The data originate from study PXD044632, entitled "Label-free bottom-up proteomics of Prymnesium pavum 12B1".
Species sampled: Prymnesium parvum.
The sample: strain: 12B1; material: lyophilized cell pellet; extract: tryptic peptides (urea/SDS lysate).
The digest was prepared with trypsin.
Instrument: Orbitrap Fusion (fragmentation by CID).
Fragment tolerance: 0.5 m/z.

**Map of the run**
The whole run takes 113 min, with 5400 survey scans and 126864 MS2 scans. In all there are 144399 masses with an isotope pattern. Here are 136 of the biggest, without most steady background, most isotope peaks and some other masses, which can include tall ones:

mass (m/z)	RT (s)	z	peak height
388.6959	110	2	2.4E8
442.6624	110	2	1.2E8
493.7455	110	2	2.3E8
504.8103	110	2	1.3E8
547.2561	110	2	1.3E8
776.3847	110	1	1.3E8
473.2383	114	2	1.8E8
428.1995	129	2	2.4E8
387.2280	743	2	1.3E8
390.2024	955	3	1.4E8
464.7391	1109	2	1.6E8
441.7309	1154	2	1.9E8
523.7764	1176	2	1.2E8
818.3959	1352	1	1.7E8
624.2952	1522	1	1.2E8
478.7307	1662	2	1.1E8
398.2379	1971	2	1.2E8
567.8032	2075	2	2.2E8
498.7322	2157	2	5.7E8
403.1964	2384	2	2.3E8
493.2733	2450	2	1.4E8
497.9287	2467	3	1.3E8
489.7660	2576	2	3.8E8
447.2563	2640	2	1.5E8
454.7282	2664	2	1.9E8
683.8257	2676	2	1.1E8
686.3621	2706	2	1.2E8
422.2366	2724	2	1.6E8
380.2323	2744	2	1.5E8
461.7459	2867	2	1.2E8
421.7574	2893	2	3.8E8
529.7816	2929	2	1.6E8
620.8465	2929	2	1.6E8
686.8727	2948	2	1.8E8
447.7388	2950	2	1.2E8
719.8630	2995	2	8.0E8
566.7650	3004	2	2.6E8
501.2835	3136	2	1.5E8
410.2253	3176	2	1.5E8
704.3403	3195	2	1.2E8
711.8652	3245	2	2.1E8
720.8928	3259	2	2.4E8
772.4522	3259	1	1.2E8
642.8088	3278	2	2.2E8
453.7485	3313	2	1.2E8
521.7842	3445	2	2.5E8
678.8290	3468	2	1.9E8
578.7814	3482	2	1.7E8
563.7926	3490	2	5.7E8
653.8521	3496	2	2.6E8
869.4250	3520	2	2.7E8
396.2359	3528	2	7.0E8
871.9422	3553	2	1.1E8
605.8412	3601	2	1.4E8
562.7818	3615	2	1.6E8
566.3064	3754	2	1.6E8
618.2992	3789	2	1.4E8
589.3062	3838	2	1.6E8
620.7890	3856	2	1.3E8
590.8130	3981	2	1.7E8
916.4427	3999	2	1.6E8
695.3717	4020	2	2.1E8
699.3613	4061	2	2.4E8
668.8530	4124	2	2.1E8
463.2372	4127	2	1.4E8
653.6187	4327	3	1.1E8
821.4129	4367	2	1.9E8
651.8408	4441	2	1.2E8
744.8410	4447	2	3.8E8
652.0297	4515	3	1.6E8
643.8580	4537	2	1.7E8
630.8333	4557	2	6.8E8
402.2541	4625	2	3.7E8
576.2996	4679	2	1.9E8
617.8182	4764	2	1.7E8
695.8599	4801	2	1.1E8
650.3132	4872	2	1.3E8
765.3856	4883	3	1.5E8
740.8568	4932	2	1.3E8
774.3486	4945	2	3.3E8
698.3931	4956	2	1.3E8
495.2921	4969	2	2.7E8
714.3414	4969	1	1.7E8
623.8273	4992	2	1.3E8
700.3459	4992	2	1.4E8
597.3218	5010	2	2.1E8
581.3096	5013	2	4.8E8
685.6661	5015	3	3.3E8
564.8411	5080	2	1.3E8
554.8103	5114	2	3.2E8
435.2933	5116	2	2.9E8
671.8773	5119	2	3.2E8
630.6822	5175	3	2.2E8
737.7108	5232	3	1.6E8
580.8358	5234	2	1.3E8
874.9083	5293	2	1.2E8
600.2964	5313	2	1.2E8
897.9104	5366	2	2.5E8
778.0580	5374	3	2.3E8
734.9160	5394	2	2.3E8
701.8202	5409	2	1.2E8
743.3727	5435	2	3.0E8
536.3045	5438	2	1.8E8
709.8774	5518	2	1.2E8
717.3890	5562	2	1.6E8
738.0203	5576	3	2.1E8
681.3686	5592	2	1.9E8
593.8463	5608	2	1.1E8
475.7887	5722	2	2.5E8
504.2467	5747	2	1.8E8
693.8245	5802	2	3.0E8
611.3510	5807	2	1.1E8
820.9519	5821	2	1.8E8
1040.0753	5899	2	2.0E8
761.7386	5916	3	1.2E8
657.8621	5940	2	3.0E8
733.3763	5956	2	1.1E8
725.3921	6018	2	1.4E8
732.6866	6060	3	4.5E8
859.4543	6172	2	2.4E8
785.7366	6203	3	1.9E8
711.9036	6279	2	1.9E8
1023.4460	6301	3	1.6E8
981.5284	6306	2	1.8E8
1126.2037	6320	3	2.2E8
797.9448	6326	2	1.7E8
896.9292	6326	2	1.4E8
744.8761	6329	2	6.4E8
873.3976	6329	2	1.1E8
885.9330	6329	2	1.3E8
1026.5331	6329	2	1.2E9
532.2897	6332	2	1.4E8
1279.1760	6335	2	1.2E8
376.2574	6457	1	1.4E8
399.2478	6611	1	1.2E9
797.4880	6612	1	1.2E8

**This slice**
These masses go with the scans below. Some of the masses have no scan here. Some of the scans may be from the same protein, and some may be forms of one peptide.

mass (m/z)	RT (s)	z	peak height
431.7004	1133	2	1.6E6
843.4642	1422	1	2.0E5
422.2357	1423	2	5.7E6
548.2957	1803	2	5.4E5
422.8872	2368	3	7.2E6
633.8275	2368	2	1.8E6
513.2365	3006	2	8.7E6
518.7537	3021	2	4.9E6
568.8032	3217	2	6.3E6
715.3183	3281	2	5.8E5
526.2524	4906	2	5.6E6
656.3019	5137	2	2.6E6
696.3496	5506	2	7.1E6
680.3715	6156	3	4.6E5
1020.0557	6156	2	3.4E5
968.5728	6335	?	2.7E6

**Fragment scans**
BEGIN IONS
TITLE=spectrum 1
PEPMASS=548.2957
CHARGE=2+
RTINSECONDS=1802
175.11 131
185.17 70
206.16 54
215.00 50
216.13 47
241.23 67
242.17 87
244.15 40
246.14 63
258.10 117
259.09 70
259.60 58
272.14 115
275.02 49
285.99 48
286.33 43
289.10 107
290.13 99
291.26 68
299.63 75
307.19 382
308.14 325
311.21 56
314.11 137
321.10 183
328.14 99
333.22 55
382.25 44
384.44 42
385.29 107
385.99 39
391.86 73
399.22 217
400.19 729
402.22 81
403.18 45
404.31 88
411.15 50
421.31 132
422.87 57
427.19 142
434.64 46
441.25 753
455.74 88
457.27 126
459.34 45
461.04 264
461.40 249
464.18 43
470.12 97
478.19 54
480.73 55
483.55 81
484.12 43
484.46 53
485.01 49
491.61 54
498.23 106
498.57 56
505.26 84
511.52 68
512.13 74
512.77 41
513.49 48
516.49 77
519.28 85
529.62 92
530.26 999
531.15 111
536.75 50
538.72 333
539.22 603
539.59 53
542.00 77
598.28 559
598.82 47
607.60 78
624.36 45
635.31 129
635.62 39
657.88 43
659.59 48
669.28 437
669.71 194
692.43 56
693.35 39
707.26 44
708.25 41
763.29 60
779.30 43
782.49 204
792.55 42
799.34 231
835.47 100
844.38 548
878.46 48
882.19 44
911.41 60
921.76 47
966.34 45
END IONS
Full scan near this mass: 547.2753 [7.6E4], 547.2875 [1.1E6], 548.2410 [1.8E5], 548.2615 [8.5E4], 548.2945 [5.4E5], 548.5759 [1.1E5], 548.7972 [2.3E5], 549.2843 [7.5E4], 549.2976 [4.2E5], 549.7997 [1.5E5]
Peptide call: VDVLAHGATGR (near certain)
Peak assignments:
- 175.11: y1 +R
- 333.22: y3 +TG
- 404.31: y4 +A
- 598.28: y6 +HG
- 669.28: y7 +A
- 782.49: y8 +L
- 441.25: y9²⁺ +V
- 314.11: b3 +VDV
- 427.19: b4 +L
- 498.23: b5 +A
- 635.31: b6 +H
- 692.43: b7 +G
- 763.29: b8 +A
- 399.22: a4
- 461.40: b10²⁺ or y5
- 539.22: precursor-H2O²⁺

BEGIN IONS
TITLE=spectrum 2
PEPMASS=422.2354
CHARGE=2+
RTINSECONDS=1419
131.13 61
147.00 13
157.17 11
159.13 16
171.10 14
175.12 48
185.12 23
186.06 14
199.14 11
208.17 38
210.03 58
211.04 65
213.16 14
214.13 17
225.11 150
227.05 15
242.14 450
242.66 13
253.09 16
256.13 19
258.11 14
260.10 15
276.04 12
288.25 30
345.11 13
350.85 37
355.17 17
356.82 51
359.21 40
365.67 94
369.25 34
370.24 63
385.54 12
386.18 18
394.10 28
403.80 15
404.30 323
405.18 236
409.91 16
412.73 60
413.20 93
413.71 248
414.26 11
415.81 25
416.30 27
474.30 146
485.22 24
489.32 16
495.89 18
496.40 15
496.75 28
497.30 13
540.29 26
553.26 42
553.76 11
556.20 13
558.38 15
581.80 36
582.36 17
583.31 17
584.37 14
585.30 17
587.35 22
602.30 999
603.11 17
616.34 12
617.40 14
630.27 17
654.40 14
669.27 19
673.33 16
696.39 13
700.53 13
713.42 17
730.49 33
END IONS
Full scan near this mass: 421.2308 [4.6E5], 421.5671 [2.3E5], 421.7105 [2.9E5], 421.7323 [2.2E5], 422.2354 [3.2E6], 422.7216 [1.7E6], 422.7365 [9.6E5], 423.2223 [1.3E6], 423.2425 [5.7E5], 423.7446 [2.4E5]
Peptide call: LQQDALR (near certain)
Peak assignments:
- 175.12: y1 +R
- 288.25: y2 +L
- 359.21: y3 +A
- 474.30: y4 +D
- 602.30: y5 +Q
- 730.49: y6 +Q
- 365.67: y6²⁺
- 242.14: b2 +LQ
- 370.24: b3 +Q
- 485.22: b4 +D
- 225.11: b2-NH3
- 413.20: precursor-H2O²⁺
- 603.11: y5 isotope

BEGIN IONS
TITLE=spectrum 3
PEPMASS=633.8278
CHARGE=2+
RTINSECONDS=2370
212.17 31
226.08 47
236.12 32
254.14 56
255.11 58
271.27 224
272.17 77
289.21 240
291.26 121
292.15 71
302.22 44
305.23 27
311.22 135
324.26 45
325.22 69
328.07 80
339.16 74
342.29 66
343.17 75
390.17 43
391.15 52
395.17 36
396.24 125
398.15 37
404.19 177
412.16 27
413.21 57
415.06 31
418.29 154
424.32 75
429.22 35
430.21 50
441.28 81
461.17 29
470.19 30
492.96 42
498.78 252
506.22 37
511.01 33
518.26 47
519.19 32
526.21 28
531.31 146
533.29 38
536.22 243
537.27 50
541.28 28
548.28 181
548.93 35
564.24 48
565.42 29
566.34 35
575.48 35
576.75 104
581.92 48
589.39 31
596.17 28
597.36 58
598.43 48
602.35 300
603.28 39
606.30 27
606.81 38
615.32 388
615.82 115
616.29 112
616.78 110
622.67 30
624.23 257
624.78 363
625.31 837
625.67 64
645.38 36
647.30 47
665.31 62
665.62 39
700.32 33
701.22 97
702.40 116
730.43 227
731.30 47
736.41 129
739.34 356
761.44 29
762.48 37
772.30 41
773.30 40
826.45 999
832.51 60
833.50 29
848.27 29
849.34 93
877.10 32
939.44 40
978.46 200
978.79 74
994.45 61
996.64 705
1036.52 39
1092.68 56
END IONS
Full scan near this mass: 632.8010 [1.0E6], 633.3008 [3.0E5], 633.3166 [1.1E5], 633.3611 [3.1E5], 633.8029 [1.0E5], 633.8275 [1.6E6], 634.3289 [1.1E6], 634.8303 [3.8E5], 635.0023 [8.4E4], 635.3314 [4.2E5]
Peptide call: NGVGISHALENR (near certain)
Peak assignments:
- 289.21: y2 +NR
- 418.29: y3 +E
- 531.31: y4 +L
- 602.35: y5 +A
- 739.34: y6 +H
- 826.45: y7 +S
- 939.44: y8 +I
- 996.64: y9 +G
- 498.78: y9²⁺
- 548.28: y10²⁺ +V
- 576.75: y11²⁺ +G
- 328.07: b4
- 441.28: b5 +I
- 665.31: b7 +SH
- 736.41: b8 +A
- 849.34: b9 +L
- 978.46: b10 +E
- 1092.68: b11 +N
- 254.14: b3-NH3
- 311.22: b4-NH3
- 424.32: b5-NH3
- 647.30: b7-H2O
- 832.51: b9-NH3
- 271.27: b3 or y2-H2O
- 625.31: precursor-H2O²⁺
- 603.28: y5 isotope
- 833.50: b9-NH3 isotope

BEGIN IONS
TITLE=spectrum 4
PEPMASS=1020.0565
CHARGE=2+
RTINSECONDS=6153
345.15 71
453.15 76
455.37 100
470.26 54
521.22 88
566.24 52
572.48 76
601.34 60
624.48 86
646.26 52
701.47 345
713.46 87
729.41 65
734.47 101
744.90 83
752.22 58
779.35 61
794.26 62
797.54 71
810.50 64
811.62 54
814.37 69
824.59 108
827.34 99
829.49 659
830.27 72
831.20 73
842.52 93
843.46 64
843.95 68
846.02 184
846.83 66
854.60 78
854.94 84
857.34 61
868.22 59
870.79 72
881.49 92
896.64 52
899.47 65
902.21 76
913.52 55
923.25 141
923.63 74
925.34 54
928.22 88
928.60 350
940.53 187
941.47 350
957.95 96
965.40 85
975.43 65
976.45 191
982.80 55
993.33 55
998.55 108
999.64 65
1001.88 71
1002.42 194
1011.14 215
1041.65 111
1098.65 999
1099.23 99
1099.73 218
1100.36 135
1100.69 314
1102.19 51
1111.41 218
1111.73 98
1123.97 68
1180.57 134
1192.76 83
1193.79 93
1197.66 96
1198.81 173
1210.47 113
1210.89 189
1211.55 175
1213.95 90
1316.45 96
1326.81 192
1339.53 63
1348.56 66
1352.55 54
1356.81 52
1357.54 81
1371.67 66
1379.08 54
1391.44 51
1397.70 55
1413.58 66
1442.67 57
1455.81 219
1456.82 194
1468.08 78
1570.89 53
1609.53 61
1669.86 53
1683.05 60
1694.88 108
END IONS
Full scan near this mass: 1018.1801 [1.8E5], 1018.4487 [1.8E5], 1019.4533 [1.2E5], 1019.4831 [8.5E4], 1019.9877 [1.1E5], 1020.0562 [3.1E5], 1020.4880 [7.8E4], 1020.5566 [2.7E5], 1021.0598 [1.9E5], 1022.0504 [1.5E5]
Peptide call: IAGGATLEEVGLVQENIVAR (near certain)
Peak assignments:
- 345.15: y3 +VAR
- 572.48: y5 +NI
- 701.47: y6 +E
- 829.49: y7 +Q
- 928.60: y8 +V
- 1041.65: y9 +L
- 1098.65: y10 +G
- 1197.66: y11 +V
- 1326.81: y12 +E
- 1455.81: y13 +E
- 1669.86: y15 +TL
- 899.47: y17²⁺ +GA
- 928.22: y18²⁺ +G
- 713.46: b8
- 842.52: b9 +E
- 941.47: b10 +V
- 998.55: b11 +G
- 1111.73: b12 +L
- 1694.88: b17
- 824.59: b9-H2O
- 923.63: b10-H2O
- 1192.76: b13-H2O
- 814.37: a9
- 913.52: a10
- 1011.14: precursor-H2O²⁺
- 843.46: b9 isotope
- 999.64: b11 isotope
- 1456.82: y13 isotope

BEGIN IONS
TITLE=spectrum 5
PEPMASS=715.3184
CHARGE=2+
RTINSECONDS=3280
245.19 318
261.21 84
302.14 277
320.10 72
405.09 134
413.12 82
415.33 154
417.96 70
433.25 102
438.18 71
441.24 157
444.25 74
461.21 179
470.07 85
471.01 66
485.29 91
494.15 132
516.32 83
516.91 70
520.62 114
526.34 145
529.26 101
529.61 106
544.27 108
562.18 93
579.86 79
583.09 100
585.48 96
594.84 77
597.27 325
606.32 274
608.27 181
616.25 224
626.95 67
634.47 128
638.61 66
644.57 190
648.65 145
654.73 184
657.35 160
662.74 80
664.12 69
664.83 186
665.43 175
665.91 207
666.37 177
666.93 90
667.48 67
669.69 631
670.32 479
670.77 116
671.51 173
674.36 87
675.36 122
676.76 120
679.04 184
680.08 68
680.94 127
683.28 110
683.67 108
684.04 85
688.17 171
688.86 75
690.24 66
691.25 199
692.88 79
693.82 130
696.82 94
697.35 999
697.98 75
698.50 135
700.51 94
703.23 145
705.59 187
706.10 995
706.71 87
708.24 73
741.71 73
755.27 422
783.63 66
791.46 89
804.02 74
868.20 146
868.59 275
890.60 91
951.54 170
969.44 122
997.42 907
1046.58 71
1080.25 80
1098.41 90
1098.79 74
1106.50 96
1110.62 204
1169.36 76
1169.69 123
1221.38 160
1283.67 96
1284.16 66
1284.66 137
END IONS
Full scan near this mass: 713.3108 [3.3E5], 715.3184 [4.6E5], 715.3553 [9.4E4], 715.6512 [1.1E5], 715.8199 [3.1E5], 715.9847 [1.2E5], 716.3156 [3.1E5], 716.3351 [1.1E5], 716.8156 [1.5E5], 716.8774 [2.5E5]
Peptide call: MSTIELM[+15.9949]M[+15.9949]EANK (near certain)
Peak assignments:
- 261.21: y2 +NK
- 461.21: y4 +EA
- 608.27: y5 +M[+15.9949]
- 755.27: y6 +M[+15.9949]
- 997.42: y8 +EL
- 1110.62: y9 +I
- 606.32: y10²⁺ +T
- 320.10: b3 +MST
- 433.25: b4 +I
- 562.18: b5 +E
- 675.36: b6 +L
- 969.44: b8 +M[+15.9949]M[+15.9949]
- 1098.41: b9 +E
- 1169.36: b10 +A
- 1283.67: b11 +N
- 444.25: y4-NH3
- 597.27: y10-H2O²⁺
- 302.14: b3-H2O
- 544.27: b5-H2O
- 657.35: b6-H2O
- 706.10: precursor-H2O²⁺

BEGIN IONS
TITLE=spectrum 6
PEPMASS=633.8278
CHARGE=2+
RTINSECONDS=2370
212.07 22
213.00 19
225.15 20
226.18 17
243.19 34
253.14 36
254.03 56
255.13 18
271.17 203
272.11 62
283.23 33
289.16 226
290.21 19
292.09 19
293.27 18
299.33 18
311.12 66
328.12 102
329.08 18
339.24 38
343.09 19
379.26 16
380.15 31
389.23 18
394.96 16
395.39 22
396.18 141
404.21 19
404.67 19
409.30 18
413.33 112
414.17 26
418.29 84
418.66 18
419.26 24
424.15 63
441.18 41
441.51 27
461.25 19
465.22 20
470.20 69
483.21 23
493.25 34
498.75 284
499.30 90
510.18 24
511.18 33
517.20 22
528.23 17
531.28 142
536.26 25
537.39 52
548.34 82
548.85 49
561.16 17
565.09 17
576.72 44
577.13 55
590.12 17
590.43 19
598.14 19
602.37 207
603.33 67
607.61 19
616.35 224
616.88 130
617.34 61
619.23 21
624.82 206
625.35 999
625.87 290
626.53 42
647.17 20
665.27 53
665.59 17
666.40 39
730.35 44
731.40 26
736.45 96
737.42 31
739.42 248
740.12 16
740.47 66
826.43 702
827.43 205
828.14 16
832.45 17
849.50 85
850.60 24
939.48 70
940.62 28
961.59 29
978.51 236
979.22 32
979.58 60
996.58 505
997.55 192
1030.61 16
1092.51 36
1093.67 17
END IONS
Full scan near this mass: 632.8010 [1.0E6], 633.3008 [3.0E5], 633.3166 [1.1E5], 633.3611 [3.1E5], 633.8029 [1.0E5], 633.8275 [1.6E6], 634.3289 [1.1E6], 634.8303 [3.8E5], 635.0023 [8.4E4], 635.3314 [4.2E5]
Same precursor as scan 3 and at about the same time. Recurring here: that scan's y4, y5, y6, y7, y8, y9, y9²⁺ and y10²⁺.
Peptide call: NGVGISHALENR (near certain)
Peak assignments:
- 289.16: y2 +NR
- 418.29: y3 +E
- 531.28: y4 +L
- 602.37: y5 +A
- 739.42: y6 +H
- 826.43: y7 +S
- 939.48: y8 +I
- 996.58: y9 +G
- 498.75: y9²⁺
- 548.34: y10²⁺ +V
- 271.17: b3 +NGV
- 328.12: b4 +G
- 441.18: b5 +I
- 665.27: b7 +SH
- 736.45: b8 +A
- 849.50: b9 +L
- 978.51: b10 +E
- 1092.51: b11 +N
- 253.14: b3-H2O
- 311.12: b4-NH3
- 424.15: b5-NH3
- 511.18: b6-NH3
- 961.59: b10-NH3
- 243.19: a3
- 413.33: a5
- 624.82: precursor-H2O²⁺
- 603.33: y5 isotope
- 737.42: b8 isotope
- 827.43: y7 isotope
- 850.60: b9 isotope
- 940.62: y8 isotope
- 997.55: y9 isotope
- 1093.67: b11 isotope

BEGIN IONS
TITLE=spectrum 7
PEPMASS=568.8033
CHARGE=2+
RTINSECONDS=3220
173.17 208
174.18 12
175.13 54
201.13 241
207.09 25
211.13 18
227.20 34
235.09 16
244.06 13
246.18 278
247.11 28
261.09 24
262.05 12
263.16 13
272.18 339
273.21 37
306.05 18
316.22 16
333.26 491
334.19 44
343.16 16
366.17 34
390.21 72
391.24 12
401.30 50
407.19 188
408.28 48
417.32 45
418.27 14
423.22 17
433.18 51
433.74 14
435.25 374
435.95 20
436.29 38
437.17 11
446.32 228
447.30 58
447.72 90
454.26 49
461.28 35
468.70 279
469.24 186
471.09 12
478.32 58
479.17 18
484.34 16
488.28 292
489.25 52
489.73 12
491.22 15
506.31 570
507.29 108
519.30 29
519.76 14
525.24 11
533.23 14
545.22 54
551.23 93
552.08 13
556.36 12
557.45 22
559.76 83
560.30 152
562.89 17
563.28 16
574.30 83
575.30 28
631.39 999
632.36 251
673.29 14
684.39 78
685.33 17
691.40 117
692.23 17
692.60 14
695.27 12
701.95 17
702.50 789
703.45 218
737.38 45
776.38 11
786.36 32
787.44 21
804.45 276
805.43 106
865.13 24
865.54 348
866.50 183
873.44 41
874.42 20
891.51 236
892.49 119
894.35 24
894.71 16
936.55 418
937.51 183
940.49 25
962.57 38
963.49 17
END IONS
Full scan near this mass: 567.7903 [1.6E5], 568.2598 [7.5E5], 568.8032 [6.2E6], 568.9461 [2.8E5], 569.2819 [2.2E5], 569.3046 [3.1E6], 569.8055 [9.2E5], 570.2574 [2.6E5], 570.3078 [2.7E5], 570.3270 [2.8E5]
Peptide call: SLAYAGQISAR (near certain)
Peak assignments:
- 175.13: y1 +R
- 246.18: y2 +A
- 333.26: y3 +S
- 446.32: y4 +I
- 574.30: y5 +Q
- 631.39: y6 +G
- 702.50: y7 +A
- 865.54: y8 +Y
- 936.55: y9 +A
- 468.70: y9²⁺
- 201.13: b2 +SL
- 272.18: b3 +A
- 435.25: b4 +Y
- 506.31: b5 +A
- 691.40: b7 +GQ
- 804.45: b8 +I
- 891.51: b9 +S
- 962.57: b10 +A
- 684.39: y7-H2O
- 417.32: b4-H2O
- 488.28: b5-H2O
- 545.22: b6-H2O
- 873.44: b9-H2O
- 173.17: a2
- 407.19: a4
- 478.32: a5
- 559.76: precursor-H2O²⁺
- 418.27: b4-H2O isotope
- 447.30: y4 isotope
- 489.25: b5-H2O isotope
- 507.29: b5 isotope
- 575.30: y5 isotope
- 632.36: y6 isotope
- 685.33: y7-H2O isotope
- 692.23: b7 isotope
- 703.45: y7 isotope
- 805.43: b8 isotope
- 866.50: y8 isotope
- 892.49: b9 isotope
- 937.51: y9 isotope
- 963.49: b10 isotope

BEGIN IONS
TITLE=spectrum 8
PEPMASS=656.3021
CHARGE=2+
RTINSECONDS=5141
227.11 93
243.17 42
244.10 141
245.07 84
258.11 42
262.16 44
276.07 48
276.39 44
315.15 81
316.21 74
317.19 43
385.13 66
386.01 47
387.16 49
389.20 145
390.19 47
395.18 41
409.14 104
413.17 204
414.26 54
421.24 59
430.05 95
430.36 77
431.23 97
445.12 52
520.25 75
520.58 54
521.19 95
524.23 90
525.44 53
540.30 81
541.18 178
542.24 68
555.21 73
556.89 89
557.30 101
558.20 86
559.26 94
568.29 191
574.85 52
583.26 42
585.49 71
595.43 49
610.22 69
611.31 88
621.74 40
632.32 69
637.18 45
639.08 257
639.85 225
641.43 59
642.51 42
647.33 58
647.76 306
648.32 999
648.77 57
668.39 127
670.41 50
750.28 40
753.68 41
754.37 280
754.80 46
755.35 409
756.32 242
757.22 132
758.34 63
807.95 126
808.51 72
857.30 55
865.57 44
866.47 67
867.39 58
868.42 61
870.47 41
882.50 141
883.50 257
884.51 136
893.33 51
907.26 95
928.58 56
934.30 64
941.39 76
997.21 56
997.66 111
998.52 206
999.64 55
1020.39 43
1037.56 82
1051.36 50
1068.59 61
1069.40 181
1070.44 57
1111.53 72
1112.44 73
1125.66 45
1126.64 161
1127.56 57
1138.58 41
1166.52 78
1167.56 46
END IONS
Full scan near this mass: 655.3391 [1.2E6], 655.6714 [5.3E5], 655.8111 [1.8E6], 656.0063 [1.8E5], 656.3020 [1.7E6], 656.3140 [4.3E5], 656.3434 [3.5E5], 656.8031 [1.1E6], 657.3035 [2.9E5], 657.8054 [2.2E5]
Peptide call: WGADQSFMLEK (near certain)
Peak assignments:
- 276.07: y2 +EK
- 389.20: y3 +L
- 520.25: y4 +M
- 754.37: y6 +SF
- 882.50: y7 +Q
- 1068.59: y9 +AD
- 244.10: b2 +WG
- 315.15: b3 +A
- 430.05: b4 +D
- 258.11: y2-H2O
- 227.11: b2-NH3
- 413.17: b4-NH3
- 540.30: b5-H2O
- 541.18: b5-NH3
- 647.76: precursor-H2O²⁺
- 390.19: y3 isotope
- 414.26: b4-NH3 isotope
- 542.24: b5-NH3 isotope

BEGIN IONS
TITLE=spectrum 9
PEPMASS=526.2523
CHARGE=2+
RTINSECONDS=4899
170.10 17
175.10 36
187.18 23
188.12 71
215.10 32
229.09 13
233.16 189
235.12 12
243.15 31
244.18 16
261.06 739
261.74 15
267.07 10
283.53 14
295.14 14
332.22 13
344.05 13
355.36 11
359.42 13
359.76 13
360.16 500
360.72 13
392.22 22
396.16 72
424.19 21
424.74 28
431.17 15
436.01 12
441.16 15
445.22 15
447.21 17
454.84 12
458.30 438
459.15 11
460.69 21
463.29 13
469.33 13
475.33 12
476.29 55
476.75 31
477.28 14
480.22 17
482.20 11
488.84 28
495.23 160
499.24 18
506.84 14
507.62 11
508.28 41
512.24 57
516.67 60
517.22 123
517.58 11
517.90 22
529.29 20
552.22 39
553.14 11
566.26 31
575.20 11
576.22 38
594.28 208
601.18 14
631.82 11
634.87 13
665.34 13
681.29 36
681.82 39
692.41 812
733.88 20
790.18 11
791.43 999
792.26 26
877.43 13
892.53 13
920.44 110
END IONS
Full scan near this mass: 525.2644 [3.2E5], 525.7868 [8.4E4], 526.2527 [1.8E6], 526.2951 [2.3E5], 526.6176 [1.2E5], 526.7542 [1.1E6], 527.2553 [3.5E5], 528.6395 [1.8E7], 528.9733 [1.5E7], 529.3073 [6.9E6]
Peptide call: MEVYAPWR (near certain)
Peak assignments:
- 175.10: y1 +R
- 458.30: y3 +PW
- 529.29: y4 +A
- 692.41: y5 +Y
- 791.43: y6 +V
- 396.16: y6²⁺
- 920.44: y7 +E
- 460.69: y7²⁺
- 261.06: b2 +ME
- 360.16: b3 +V
- 594.28: b5 +YA
- 512.24: y4-NH3
- 243.15: b2-H2O
- 576.22: b5-H2O
- 233.16: a2
- 495.23: a4
- 566.26: a5
- 517.22: precursor-H2O²⁺
- 459.15: y3 isotope
- 792.26: y6 isotope

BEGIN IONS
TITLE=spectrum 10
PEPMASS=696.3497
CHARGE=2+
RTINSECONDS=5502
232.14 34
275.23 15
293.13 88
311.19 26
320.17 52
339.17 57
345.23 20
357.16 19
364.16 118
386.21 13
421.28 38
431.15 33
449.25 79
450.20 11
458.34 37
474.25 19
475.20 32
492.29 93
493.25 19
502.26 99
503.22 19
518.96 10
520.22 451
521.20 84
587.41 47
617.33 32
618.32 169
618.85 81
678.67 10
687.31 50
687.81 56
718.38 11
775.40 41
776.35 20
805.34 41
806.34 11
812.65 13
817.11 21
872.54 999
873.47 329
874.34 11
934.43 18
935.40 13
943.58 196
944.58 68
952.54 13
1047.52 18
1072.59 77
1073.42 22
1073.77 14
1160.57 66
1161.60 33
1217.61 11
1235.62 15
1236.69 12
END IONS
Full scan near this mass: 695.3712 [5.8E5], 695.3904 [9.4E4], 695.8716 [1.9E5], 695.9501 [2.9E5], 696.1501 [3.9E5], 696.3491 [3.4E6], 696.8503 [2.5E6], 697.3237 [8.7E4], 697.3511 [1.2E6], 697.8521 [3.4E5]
Peptide call: GVYEAPGMELLGR (near certain)
Peak assignments:
- 232.14: y2 +GR
- 345.23: y3 +L
- 458.34: y4 +L
- 587.41: y5 +E
- 775.40: y7 +GM
- 872.54: y8 +P
- 943.58: y9 +A
- 1072.59: y10 +E
- 618.32: y11²⁺ +Y
- 320.17: b3 +GVY
- 449.25: b4 +E
- 520.22: b5 +A
- 617.33: b6 +P
- 805.34: b8 +GM
- 934.43: b9 +E
- 1047.52: b10 +L
- 1160.57: b11 +L
- 431.15: b4-H2O
- 502.26: b5-H2O
- 421.28: a4
- 492.29: a5
- 687.31: precursor-H2O²⁺
- 450.20: b4 isotope
- 503.22: b5-H2O isotope
- 521.20: b5 isotope
- 776.35: y7 isotope
- 806.34: b8 isotope
- 873.47: y8 isotope
- 935.40: b9 isotope
- 944.58: y9 isotope
- 1073.42: y10 isotope
- 1161.60: b11 isotope

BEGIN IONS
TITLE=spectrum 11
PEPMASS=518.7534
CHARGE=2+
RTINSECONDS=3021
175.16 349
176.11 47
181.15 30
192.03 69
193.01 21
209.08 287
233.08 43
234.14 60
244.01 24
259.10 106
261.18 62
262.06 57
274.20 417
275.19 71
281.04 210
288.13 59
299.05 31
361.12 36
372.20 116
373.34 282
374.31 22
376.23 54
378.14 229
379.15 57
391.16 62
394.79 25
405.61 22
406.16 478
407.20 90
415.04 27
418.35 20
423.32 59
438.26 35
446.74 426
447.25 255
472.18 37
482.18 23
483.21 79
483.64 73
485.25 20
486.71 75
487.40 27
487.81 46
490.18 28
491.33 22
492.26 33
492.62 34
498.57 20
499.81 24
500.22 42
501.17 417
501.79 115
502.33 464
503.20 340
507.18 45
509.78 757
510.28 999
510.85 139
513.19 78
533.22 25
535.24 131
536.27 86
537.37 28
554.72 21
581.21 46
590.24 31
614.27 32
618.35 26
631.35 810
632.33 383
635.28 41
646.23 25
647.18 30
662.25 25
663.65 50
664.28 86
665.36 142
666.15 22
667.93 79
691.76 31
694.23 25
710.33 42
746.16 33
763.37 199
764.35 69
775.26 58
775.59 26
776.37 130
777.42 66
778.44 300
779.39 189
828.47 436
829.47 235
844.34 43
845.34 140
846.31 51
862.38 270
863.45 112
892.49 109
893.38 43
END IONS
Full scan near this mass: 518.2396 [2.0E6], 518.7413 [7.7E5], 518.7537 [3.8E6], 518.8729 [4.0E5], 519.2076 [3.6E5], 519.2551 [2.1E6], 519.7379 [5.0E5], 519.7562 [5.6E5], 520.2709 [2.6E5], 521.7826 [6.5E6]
Peptide call: GSNFEEVVR (near certain)
Peak assignments:
- 175.16: y1 +R
- 274.20: y2 +V
- 373.34: y3 +V
- 502.33: y4 +E
- 631.35: y5 +E
- 778.44: y6 +F
- 892.49: y7 +N
- 446.74: y7²⁺
- 259.10: b3 +GSN
- 406.16: b4 +F
- 535.24: b5 +E
- 664.28: b6 +E
- 763.37: b7 +V
- 862.38: b8 +V
- 646.23: b6-H2O
- 845.34: b8-NH3
- 509.78: precursor-H2O²⁺
- 374.31: y3 isotope
- 407.20: b4 isotope
- 632.33: y5 isotope
- 764.35: b7 isotope
- 779.39: y6 isotope
- 846.31: b8-NH3 isotope
- 863.45: b8 isotope
- 893.38: y7 isotope

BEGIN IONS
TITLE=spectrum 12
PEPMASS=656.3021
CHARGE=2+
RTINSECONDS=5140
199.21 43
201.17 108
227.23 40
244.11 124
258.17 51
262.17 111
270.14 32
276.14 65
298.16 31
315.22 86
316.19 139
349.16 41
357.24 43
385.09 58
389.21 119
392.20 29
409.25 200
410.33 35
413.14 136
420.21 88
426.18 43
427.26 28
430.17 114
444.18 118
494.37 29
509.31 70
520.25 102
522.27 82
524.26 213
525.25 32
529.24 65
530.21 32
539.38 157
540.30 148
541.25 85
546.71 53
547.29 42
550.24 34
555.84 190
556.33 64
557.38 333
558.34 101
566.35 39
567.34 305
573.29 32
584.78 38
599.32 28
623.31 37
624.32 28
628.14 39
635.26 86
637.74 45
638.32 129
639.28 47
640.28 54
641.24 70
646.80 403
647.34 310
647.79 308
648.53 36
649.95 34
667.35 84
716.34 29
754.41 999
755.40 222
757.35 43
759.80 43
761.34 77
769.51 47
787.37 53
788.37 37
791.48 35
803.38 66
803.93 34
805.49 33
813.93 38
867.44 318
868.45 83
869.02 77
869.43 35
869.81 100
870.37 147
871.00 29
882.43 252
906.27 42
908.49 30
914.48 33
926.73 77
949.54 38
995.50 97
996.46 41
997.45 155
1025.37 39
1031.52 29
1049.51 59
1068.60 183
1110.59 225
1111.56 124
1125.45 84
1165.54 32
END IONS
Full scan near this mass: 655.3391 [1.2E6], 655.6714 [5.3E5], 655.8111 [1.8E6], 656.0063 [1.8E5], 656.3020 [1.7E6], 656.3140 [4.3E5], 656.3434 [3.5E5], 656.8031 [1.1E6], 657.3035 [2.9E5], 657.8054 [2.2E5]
The same precursor as scan 8 and at about the same time. Shared peaks include scan 8's b3, b4, y2, y3, y4, y6, y7 and y9.
Peptide call: WGADQSFMLEK (near certain)
Peak assignments:
- 276.14: y2 +EK
- 389.21: y3 +L
- 520.25: y4 +M
- 667.35: y5 +F
- 754.41: y6 +S
- 882.43: y7 +Q
- 997.45: y8 +D
- 1068.60: y9 +A
- 1125.45: y10 +G
- 244.11: b2 +WG
- 315.22: b3 +A
- 430.17: b4 +D
- 1165.54: b10
- 258.17: y2-H2O
- 413.14: b4-NH3
- 628.14: b6-NH3
- 906.27: b8-NH3
- 646.80: precursor-H2O²⁺
- 755.40: y6 isotope

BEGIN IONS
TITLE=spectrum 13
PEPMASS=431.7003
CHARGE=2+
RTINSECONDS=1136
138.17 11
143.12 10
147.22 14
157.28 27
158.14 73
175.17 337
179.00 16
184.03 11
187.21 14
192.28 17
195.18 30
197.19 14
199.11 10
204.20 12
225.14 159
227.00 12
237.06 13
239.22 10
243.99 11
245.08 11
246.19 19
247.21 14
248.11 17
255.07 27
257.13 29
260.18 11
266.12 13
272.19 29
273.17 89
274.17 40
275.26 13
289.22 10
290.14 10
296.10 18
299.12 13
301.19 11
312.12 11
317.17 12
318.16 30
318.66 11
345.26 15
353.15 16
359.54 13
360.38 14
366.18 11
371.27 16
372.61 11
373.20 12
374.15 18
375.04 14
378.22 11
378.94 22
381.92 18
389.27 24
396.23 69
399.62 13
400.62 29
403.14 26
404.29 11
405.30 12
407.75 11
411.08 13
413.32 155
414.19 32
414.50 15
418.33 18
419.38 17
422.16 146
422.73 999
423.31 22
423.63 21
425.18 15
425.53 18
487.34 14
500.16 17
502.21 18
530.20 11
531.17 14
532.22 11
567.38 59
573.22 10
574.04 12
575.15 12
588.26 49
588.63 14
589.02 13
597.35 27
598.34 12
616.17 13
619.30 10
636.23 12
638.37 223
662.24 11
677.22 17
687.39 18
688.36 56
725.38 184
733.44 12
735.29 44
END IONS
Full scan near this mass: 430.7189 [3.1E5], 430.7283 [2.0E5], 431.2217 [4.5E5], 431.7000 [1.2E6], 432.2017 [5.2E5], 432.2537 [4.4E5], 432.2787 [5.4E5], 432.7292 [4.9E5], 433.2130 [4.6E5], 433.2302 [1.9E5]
Peptide call: HSAGFGMR (likely)
Peak assignments:
- 175.17: y1 +R
- 567.38: y5
- 638.37: y6 +A
- 725.38: y7 +S
- 225.14: b2 +HS
- 688.36: b7
- 158.14: y1-NH3
- 422.73: precursor-H2O²⁺

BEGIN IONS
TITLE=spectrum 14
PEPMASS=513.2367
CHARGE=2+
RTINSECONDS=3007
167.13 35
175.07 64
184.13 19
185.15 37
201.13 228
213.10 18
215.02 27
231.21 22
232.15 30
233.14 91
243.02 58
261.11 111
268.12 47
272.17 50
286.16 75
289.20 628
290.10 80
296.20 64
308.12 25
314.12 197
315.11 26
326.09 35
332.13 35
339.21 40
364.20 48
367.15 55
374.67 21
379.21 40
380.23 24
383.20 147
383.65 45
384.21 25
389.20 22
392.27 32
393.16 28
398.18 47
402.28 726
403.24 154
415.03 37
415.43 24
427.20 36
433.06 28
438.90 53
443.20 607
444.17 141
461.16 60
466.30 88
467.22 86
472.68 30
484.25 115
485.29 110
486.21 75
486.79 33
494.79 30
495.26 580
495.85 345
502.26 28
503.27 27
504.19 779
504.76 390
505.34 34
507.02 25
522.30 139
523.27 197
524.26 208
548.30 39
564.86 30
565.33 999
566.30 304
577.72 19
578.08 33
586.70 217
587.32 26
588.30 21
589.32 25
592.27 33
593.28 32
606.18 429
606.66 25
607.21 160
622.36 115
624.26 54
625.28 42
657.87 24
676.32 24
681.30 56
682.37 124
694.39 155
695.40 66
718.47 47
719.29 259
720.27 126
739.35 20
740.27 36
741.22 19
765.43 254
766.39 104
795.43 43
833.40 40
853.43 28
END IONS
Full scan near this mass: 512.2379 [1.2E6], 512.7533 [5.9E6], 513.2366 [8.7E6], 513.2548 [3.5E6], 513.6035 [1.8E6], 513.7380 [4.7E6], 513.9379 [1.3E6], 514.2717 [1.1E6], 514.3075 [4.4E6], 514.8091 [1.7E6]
Peptide call: EMAEYLNR (near certain)
Peak assignments:
- 175.07: y1 +R
- 289.20: y2 +N
- 402.28: y3 +L
- 565.33: y4 +Y
- 694.39: y5 +E
- 765.43: y6 +A
- 383.20: y6²⁺
- 261.11: b2 +EM
- 332.13: b3 +A
- 461.16: b4 +E
- 624.26: b5 +Y
- 272.17: y2-NH3
- 548.30: y4-NH3
- 676.32: y5-H2O
- 243.02: b2-H2O
- 314.12: b3-H2O
- 443.20: b4-H2O
- 606.18: b5-H2O
- 719.29: b6-H2O
- 833.40: b7-H2O
- 233.14: a2
- 504.19: precursor-H2O²⁺
- 403.24: y3 isotope
- 444.17: b4-H2O isotope
- 566.30: y4 isotope
- 695.40: y5 isotope
- 720.27: b6-H2O isotope
- 766.39: y6 isotope

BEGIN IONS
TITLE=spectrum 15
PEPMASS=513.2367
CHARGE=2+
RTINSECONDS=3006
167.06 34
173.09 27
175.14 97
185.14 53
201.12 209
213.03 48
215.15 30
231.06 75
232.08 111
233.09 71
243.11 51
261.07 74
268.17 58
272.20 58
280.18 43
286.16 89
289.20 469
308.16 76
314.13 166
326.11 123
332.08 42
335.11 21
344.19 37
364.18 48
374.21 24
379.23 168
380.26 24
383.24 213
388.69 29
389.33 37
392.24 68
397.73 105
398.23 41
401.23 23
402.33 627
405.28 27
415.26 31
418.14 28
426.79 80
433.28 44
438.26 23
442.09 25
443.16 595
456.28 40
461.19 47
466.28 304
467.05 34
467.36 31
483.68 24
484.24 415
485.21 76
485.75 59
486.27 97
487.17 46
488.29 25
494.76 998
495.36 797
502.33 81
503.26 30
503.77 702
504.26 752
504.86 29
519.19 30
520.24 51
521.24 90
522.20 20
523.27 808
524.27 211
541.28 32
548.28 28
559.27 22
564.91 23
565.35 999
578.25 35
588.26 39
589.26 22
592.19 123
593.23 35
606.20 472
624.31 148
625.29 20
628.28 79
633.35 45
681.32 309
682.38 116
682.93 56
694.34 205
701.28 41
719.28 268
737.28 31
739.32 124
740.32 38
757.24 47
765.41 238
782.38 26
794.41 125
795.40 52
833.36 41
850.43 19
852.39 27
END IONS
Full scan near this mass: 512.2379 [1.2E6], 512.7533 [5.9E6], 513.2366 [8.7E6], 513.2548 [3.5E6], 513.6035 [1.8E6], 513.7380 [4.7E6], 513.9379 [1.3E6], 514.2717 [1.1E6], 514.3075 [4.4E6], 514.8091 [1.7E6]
Same precursor as scan 14 and at about the same time. Shared peaks include scan 14's b5, y1, y2, y3, y4, y5, y6 and y6²⁺.
Peptide call: EMAEYLNR (near certain)
Peak assignments:
- 175.14: y1 +R
- 289.20: y2 +N
- 402.33: y3 +L
- 565.35: y4 +Y
- 694.34: y5 +E
- 765.41: y6 +A
- 383.24: y6²⁺
- 261.07: b2 +EM
- 332.08: b3 +A
- 461.19: b4 +E
- 624.31: b5 +Y
- 737.28: b6 +L
- 272.20: y2-NH3
- 548.28: y4-NH3
- 243.11: b2-H2O
- 314.13: b3-H2O
- 443.16: b4-H2O
- 719.28: b6-H2O
- 833.36: b7-H2O
- 504.26: precursor-H2O²⁺
- 625.29: b5 isotope

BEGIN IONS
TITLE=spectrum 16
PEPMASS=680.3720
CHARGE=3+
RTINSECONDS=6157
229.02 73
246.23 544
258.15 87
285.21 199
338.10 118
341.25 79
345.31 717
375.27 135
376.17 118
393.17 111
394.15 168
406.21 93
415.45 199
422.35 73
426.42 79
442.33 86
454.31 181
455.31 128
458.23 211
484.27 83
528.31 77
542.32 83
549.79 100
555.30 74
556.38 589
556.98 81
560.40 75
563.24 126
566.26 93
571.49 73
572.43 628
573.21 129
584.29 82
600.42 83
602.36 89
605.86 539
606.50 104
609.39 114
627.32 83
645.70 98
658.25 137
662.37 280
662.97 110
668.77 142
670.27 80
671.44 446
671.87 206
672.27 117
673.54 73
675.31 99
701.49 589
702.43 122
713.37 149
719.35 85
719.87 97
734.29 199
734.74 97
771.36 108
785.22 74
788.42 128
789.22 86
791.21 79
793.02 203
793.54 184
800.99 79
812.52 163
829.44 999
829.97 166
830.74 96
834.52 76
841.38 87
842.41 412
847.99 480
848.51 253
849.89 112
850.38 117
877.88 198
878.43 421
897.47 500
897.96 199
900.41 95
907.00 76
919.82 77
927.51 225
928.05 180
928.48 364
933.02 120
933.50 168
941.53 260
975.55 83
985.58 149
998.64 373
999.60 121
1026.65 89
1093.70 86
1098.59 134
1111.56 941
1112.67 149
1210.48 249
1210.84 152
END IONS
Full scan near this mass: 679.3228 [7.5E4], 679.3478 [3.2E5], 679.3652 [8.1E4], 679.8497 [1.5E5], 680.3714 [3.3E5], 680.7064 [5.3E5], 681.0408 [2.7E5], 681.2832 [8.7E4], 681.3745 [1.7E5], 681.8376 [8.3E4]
The same neutral mass as scan 4, in a different charge state and at about the same time. Shared peaks include that scan's b12, y3, y5, y6, y7, y8, y10 and y18²⁺.
Peptide call: IAGGATLEEVGLVQENIVAR (near certain)
Peak assignments:
- 246.23: y2 +AR
- 345.31: y3 +V
- 458.23: y4 +I
- 572.43: y5 +N
- 701.49: y6 +E
- 829.44: y7 +Q
- 415.45: y7²⁺
- 928.48: y8 +V
- 1098.59: y10 +GL
- 549.79: y10²⁺
- 785.22: y14²⁺
- 928.05: y18²⁺
- 584.29: b7
- 713.37: b8 +E
- 842.41: b9 +E
- 941.53: b10 +V
- 998.64: b11 +G
- 1111.56: b12 +L
- 556.38: b12²⁺
- 605.86: b13²⁺ +V
- 734.74: b15²⁺ +QE
- 847.99: b17²⁺ +NI
- 897.47: b18²⁺ +V
- 933.02: b19²⁺ +A
- 229.02: y2-NH3
- 555.30: y5-NH3
- 566.26: b7-H2O
- 702.43: y6 isotope
- 999.60: b11 isotope
- 1112.67: b12 isotope

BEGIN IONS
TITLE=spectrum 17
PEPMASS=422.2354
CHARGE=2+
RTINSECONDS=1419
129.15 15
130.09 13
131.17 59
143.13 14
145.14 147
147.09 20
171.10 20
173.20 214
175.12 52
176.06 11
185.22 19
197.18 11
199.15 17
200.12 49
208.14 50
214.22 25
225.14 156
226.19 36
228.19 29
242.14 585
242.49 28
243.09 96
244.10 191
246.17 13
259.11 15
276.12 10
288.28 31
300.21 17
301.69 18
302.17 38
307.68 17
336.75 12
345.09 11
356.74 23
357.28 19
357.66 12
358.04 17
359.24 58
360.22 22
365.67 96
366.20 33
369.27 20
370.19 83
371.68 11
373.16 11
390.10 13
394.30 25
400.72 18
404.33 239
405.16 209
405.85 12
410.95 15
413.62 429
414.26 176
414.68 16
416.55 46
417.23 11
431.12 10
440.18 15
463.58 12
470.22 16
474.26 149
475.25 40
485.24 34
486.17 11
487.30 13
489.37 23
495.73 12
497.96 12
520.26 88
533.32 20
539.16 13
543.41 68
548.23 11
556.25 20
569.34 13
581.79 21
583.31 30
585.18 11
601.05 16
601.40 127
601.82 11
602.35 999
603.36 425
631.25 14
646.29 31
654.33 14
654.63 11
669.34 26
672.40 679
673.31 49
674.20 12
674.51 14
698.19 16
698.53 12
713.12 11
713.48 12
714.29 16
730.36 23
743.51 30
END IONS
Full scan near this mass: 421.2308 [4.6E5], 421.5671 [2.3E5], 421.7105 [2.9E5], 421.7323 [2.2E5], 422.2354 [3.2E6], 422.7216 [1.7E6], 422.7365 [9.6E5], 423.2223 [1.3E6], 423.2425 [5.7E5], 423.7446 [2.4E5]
Same precursor as scan 2 and at about the same time. Recurring here: that scan's b4, y1, y2, y3, y4, y5, y6 and y6²⁺.
Peptide call: LQQDALR (near certain)
Peak assignments:
- 175.12: y1 +R
- 288.28: y2 +L
- 359.24: y3 +A
- 474.26: y4 +D
- 602.35: y5 +Q
- 730.36: y6 +Q
- 365.67: y6²⁺
- 242.14: b2 +LQ
- 370.19: b3 +Q
- 485.24: b4 +D
- 556.25: b5 +A
- 669.34: b6 +L
- 225.14: b2-NH3
- 214.22: a2
- 413.62: precursor-H2O²⁺
- 475.25: y4 isotope
- 486.17: b4 isotope
- 603.36: y5 isotope

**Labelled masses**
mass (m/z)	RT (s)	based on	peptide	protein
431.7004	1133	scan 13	HSAGFGMR (uncertain)	pyruvate carboxylase (A0AB34JG84), if the peptide is right
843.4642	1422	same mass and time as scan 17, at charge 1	LQQDALR	pyruvate carboxylase (A0AB34JG84)
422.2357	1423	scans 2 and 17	LQQDALR	pyruvate carboxylase (A0AB34JG84)
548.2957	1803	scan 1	VDVLAHGATGR	argininosuccinate synthase (A0AB34IC99)
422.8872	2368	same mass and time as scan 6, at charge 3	NGVGISHALENR	argininosuccinate synthase (A0AB34IC99)
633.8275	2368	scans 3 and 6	NGVGISHALENR	argininosuccinate synthase (A0AB34IC99)
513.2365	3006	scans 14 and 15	EMAEYLNR	argininosuccinate synthase (A0AB34IC99)
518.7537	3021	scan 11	GSNFEEVVR	pyruvate carboxylase (A0AB34JG84)
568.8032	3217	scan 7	SLAYAGQISAR	argininosuccinate synthase (A0AB34IC99)
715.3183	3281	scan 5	MSTIELM[+15.9949]M[+15.9949]EANK	argininosuccinate synthase (A0AB34IC99)
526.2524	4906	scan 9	MEVYAPWR	argininosuccinate synthase (A0AB34IC99)
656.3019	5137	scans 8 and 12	WGADQSFMLEK	pyruvate carboxylase (A0AB34JG84)
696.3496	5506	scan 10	GVYEAPGMELLGR	argininosuccinate synthase (A0AB34IC99)
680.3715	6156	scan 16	IAGGATLEEVGLVQENIVAR	pyruvate carboxylase (A0AB34JG84)
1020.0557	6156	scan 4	IAGGATLEEVGLVQENIVAR	pyruvate carboxylase (A0AB34JG84)
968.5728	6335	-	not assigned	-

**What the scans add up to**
- Scans 1, 3, 5, 6, 7, 9, 10, 14 and 15: 7 peptides of argininosuccinate synthase (AB1Y20_014531, A0AB34IC99). These scans cover residues 116-126, 144-151, 164-171, 245-256, 261-272, 280-292 and 402-412 of its 419 residues.
- Scans 2, 4, 8, 11, 12, 16 and 17: 4 peptides of pyruvate carboxylase (AB1Y20_022075, A0AB34JG84). These scans cover residues 110-120, 325-331, 385-404 and 466-474 of its 1240 residues. Scan 13 may belong here too.